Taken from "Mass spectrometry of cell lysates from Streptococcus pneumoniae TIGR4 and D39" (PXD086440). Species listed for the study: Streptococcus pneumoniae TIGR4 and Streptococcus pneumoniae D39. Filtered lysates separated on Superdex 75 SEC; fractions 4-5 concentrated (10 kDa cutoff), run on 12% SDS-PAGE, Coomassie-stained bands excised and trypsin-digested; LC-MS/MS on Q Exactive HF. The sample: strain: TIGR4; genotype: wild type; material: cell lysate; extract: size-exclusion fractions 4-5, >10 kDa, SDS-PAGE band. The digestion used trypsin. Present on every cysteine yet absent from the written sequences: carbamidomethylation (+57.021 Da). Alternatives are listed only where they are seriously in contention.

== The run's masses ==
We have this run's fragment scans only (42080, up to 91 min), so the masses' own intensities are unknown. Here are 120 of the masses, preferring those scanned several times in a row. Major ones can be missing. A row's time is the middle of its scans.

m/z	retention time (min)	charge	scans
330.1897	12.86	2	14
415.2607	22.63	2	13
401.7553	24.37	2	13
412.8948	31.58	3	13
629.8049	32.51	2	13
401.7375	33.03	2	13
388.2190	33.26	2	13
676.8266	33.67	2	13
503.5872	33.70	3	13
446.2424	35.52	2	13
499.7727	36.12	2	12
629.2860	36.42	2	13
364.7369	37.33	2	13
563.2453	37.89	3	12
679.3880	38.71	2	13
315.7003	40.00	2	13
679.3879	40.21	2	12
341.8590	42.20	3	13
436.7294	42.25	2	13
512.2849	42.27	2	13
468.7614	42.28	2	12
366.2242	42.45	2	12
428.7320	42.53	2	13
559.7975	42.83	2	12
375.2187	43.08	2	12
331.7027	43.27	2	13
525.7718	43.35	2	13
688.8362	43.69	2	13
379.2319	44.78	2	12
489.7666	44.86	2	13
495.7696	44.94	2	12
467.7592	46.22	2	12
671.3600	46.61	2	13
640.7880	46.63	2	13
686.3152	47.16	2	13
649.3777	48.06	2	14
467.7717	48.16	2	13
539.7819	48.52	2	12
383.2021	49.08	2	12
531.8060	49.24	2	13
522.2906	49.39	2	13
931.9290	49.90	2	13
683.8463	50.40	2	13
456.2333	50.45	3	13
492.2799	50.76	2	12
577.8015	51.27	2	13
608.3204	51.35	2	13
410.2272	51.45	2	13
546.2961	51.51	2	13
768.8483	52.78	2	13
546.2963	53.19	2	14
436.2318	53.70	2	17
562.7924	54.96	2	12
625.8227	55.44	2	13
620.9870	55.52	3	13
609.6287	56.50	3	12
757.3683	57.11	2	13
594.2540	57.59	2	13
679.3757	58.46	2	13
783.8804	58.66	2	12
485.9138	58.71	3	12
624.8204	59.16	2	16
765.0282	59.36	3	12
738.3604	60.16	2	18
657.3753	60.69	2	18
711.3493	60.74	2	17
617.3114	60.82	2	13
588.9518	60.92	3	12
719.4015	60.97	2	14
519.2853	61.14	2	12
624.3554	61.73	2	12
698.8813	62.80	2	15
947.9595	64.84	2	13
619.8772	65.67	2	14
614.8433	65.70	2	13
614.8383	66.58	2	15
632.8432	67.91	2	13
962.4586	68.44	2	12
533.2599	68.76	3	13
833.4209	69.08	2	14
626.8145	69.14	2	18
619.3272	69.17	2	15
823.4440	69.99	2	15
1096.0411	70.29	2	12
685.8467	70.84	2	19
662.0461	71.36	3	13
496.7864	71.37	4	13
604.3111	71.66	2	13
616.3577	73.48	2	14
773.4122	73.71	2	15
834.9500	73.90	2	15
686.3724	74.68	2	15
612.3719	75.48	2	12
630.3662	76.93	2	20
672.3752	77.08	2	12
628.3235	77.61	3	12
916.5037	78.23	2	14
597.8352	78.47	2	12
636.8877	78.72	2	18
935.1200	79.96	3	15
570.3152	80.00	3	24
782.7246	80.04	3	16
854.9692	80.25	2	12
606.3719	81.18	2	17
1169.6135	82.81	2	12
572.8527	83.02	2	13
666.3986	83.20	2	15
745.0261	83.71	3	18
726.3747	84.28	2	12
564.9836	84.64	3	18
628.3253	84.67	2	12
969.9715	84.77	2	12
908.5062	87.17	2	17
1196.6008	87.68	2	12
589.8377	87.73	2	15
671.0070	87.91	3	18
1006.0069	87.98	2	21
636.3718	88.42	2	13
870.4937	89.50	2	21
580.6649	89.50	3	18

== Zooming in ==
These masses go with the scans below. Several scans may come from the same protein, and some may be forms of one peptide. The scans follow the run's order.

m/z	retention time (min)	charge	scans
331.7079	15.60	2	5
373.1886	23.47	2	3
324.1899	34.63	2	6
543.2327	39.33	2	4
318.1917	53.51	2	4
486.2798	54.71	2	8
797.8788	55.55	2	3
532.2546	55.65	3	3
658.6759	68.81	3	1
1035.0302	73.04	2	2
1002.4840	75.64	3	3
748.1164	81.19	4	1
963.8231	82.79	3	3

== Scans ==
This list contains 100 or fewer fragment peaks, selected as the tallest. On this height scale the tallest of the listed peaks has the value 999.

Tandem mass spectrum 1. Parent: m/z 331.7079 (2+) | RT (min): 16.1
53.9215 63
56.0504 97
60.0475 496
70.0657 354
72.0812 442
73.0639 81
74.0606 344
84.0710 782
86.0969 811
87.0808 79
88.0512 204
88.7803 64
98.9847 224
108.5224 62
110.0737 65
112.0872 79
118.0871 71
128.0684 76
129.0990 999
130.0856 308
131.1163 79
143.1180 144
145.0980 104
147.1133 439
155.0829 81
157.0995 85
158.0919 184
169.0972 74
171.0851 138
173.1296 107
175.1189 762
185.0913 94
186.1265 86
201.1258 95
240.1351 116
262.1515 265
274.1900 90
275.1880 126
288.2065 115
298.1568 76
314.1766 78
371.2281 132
Hits: unassigned

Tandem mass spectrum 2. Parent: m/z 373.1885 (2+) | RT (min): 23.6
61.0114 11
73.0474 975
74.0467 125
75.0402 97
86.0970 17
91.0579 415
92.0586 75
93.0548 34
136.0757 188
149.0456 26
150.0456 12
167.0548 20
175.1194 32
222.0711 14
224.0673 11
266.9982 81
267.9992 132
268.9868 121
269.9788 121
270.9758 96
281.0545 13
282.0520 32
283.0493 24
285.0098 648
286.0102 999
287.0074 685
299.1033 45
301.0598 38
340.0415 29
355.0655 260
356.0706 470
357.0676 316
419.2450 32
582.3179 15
Hits: no peptide assigned

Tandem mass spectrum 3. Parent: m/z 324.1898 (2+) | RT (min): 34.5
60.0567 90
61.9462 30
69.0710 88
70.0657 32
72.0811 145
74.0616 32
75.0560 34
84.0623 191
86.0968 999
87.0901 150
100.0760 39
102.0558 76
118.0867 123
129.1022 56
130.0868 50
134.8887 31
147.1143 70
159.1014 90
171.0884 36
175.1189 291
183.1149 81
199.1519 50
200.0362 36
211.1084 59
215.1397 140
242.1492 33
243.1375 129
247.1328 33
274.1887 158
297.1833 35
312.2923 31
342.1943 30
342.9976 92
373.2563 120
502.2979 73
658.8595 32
Hits: no reliable match

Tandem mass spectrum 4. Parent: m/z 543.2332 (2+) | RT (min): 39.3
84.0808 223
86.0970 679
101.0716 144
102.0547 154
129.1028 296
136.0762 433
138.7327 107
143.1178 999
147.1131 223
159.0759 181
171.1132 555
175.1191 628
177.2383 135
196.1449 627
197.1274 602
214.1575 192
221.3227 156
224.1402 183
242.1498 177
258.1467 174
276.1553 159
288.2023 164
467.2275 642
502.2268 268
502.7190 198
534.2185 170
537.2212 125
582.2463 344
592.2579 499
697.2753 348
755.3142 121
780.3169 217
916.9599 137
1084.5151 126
Hits: {"QLM(+15.99)DDYER": "99%"}
Peak labels: y1 175.1191; y3 467.2275; y4 582.2463; y5 697.2753; b2 242.1498; y6-CH4SO 780.3169; b2-H2O 224.1402; a1 101.0716; a2 214.1575; p-H2O^2 534.2185; imm(L/I) 86.0970; imm(E) 102.0547; imm(Y) 136.0762

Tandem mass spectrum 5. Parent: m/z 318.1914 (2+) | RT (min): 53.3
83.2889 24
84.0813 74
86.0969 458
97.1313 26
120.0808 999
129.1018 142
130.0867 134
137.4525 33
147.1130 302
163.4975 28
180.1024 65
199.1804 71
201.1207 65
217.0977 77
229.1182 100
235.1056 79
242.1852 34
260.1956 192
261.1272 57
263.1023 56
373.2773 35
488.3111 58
Hits: not identified

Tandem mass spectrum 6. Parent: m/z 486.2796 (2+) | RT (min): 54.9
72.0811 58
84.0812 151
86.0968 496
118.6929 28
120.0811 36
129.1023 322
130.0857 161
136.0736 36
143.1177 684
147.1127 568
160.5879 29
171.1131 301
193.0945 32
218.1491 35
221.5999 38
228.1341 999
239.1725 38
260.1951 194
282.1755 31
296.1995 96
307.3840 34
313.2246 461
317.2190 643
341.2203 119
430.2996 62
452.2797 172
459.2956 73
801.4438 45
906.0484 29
Hits: {"GLGDAVLQAK": "98%"}
Peak labels: y1 147.1127; y2 218.1491; y4 459.2956; y8 801.4438; b2 171.1131; b3 228.1341; y1-H2O 129.1023; y1-NH3 130.0857; a2 143.1177; int VLQ 341.2203; imm(V) 72.0811; imm(K-NH3) 84.0812; imm(L/I) 86.0968

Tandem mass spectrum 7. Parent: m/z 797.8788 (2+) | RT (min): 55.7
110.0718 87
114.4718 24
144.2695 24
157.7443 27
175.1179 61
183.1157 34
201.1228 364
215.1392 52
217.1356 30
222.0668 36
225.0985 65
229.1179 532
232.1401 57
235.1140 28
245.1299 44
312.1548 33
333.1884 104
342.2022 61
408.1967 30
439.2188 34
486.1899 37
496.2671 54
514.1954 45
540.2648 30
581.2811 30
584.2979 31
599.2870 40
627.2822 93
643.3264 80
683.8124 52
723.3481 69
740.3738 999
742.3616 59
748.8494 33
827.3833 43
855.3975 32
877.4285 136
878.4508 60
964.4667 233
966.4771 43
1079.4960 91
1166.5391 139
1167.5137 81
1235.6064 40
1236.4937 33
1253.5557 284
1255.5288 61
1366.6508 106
Hits: {"VEISSDSHPFYTGR": "99%"}
Peak labels: y1 175.1179; y2 232.1401; y3 333.1884; y5 643.3264; y6 740.3738; y7 877.4285; y7^2 439.2188; y8 964.4667; y9 1079.4960; y10 1166.5391; y11 1253.5557; y11^2 627.2822; y12 1366.6508; y12^2 683.8124; b2 229.1179; b3 342.2022; b8 855.3975; y6-NH3 723.3481; a2 201.1228; int PF-CO 217.1356; int SH 225.0985; int PF 245.1299; imm(H) 110.0718

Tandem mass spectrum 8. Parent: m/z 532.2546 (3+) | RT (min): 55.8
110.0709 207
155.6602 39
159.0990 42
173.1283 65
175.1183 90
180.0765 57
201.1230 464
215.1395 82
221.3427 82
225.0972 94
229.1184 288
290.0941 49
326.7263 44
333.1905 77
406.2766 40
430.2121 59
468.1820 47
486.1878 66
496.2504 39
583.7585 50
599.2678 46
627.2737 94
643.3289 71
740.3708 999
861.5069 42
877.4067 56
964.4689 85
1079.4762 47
The same neutral mass as scan 7, at another charge and at about the same time. Recurring here: that scan's b2, y1, y3, y5, y6, y8, y9 and y11^2.
Hits: {"VEISSDSHPFYTGR": "99%"}
Peak labels: y1 175.1183; y3 333.1905; y4 496.2504; y5 643.3289; y6 740.3708; y8 964.4689; y9 1079.4762; y10^2 583.7585; y11^2 627.2737; b2 229.1184; y7-H2O^2 430.2121; a2 201.1230; int SH 225.0972; imm(H) 110.0709

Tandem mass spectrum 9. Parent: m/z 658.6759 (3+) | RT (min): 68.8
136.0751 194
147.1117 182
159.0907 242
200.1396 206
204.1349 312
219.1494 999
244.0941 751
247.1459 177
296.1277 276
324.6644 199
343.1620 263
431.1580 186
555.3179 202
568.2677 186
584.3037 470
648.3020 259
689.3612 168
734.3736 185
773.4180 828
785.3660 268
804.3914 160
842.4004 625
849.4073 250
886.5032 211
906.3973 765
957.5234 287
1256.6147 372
Hits: no confident match

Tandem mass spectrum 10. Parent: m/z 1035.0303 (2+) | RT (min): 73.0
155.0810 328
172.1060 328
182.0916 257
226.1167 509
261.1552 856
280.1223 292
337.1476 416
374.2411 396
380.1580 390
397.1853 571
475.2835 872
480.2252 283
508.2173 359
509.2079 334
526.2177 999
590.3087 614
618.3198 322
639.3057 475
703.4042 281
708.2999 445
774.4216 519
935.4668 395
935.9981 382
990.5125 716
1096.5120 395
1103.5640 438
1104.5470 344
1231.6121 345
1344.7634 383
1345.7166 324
Hits: {"QAPGAGNEIQLTDAIDTLNK": "90%"}
Peak labels: y2 261.1552; y3 374.2411; y4 475.2835; y5 590.3087; y6 703.4042; y7 774.4216; y9 990.5125; y12 1344.7634; y18^2 935.4668; b2-H2O 182.0916; b4-NH3 337.1476; b8-NH3 708.2999; a2 172.1060; int PG 155.0810; int APG 226.1167; int PGAGN 397.1853

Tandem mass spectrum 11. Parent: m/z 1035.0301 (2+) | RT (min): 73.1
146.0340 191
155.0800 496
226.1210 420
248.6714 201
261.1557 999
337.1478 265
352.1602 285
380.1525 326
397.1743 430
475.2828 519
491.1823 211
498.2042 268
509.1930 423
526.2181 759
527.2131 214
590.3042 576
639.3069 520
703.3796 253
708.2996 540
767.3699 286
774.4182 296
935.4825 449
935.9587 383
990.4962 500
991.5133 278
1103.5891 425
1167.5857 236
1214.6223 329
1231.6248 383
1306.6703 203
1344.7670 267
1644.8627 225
Same precursor as scan 10 and at about the same time. The peaks in common include scan 10's y2, y4, y5, y9 and y18^2.
Hits: {"QAPGAGNEIQLTDAIDTLNK": "90%"}
Peak labels: y2 261.1557; y4 475.2828; y5 590.3042; y9 990.4962; y10 1103.5891; y15 1644.8627; y18^2 935.4825; y11-NH3 1214.6223; b4-NH3 337.1478; b8-NH3 708.2996

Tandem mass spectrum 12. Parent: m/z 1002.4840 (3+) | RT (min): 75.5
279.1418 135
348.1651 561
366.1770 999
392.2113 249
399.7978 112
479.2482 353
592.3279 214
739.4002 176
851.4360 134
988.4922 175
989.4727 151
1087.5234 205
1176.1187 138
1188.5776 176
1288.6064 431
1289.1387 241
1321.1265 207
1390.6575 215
Hits: {"DIHPEYRPVVFM(+15.99)DTTTGYQFLSGSTK": "90%"}
Peak labels: y4 392.2113; y5 479.2482; y6 592.3279; y7 739.4002; y10 1087.5234; y11 1188.5776; y13 1390.6575; b3 366.1770; b3-H2O 348.1651

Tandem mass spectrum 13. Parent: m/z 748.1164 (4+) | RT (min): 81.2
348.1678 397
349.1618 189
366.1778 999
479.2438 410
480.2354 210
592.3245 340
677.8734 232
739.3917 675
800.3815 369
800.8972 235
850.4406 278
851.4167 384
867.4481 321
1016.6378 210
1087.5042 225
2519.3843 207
Relative to scan 12, this peptide measures about 15.99 Da lighter. Recurring here: scan 12's b3, y5, y6 and y7.
Hits: {"DIHPEYRPVVFMDTTTGYQFLSGSTK": "60%"}
Peak labels: y5 479.2438; y6 592.3245; y7 739.3917; y8 867.4481; b3 366.1778; b13^2 800.3815; b3-H2O 348.1678

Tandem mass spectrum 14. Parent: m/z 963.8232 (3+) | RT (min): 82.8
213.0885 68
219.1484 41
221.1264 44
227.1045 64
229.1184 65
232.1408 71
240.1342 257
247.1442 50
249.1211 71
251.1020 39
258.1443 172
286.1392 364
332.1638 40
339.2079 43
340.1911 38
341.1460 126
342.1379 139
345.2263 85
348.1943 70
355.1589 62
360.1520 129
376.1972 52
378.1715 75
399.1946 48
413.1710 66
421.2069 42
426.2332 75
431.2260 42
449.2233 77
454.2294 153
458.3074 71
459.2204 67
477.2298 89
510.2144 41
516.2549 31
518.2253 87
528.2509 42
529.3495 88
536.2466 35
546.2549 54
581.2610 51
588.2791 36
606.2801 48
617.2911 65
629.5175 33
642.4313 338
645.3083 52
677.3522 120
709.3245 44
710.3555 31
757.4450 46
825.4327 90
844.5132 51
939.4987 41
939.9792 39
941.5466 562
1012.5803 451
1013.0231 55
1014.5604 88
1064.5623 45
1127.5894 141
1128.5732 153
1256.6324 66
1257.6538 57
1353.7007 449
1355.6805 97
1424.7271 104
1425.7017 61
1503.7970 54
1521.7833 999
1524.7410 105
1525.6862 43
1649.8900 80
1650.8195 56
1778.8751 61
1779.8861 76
Hits: {"DGLYSVETFVEKPAPEDAPSDLAIIGR": "99%"}
Peak labels: y2 232.1408; y3 345.2263; y4 458.3074; y5 529.3495; y6 642.4313; y7 757.4450; y9 941.5466; y10 1012.5803; y11 1127.5894; y12 1256.6324; y13 1353.7007; y13^2 677.3522; y14 1424.7271; y15 1521.7833; y16 1649.8900; y16^2 825.4327; y18^2 939.4987; y19^2 1013.0231; b3 286.1392; y15-H2O 1503.7970; b5-H2O 518.2253; b6-H2O 617.2911; a3 258.1443; int FV-CO 219.1484; int TF-CO 221.1264; int VE 229.1184; int FV 247.1442; int TF 249.1211; int YS 251.1020; int GLYS 421.2069; int EKPA 426.2332; int VETF 477.2298; int PAPED 510.2144

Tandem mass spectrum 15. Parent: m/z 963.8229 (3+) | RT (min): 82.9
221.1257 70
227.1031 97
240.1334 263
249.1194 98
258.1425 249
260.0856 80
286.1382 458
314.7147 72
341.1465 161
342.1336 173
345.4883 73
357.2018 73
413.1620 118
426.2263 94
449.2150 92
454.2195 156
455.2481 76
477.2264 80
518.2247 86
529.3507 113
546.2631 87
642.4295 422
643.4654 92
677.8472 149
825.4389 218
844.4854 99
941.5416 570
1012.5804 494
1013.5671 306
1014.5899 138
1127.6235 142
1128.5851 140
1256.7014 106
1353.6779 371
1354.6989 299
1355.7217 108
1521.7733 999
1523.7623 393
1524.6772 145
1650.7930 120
Same precursor as scan 14 and at about the same time. The peaks in common include that scan's b3, y5, y6, y9, y10, y13, y15 and y16^2.
Hits: {"DGLYSVETFVEKPAPEDAPSDLAIIGR": "90%"}
Peak labels: y5 529.3507; y6 642.4295; y8 844.4854; y9 941.5416; y10 1012.5804; y11 1127.6235; y13 1353.6779; y15 1521.7733; y16^2 825.4389; b3 286.1382; b5-H2O 518.2247; a3 258.1425; int PE 227.1031

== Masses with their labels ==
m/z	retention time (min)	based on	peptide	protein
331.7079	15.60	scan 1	unknown	-
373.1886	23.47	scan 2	unknown	-
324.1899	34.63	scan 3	unknown	-
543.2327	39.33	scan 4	QLM(+15.99)DDYER	cap4C
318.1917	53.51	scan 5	unknown	-
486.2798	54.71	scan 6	GLGDAVLQAK	cap4C (or a close relative)
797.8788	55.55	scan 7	VEISSDSHPFYTGR	rpmE2
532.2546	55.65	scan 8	VEISSDSHPFYTGR	rpmE2
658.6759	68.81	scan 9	unknown	-
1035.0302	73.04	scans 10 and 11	QAPGAGNEIQLTDAIDTLNK	cap4C
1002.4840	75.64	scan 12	DIHPEYRPVVFM(+15.99)DTTTGYQFLSGSTK	rpmE2
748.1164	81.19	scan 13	DIHPEYRPVVFMDTTTGYQFLSGSTK (uncertain)	rpmE2, if the peptide is right
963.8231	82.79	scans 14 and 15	DGLYSVETFVEKPAPEDAPSDLAIIGR	cap4C

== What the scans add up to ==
- Scans 4, 6, 10, 11, 14 and 15: 4 peptides of UTP--glucose-1-phosphate uridylyltransferase (cap4C, P58313). These scans cover residues 109-118, 148-155, 185-211 and 225-244 of its 299 residues. 1 of the peptides could also come from a close relative.
- Scans 7, 8 and 12: 2 peptides of Large ribosomal subunit protein bL31B (rpmE2, Q04K26). These scans cover residues 4-29 and 47-60 of its 80 residues. Scan 13 may belong here too.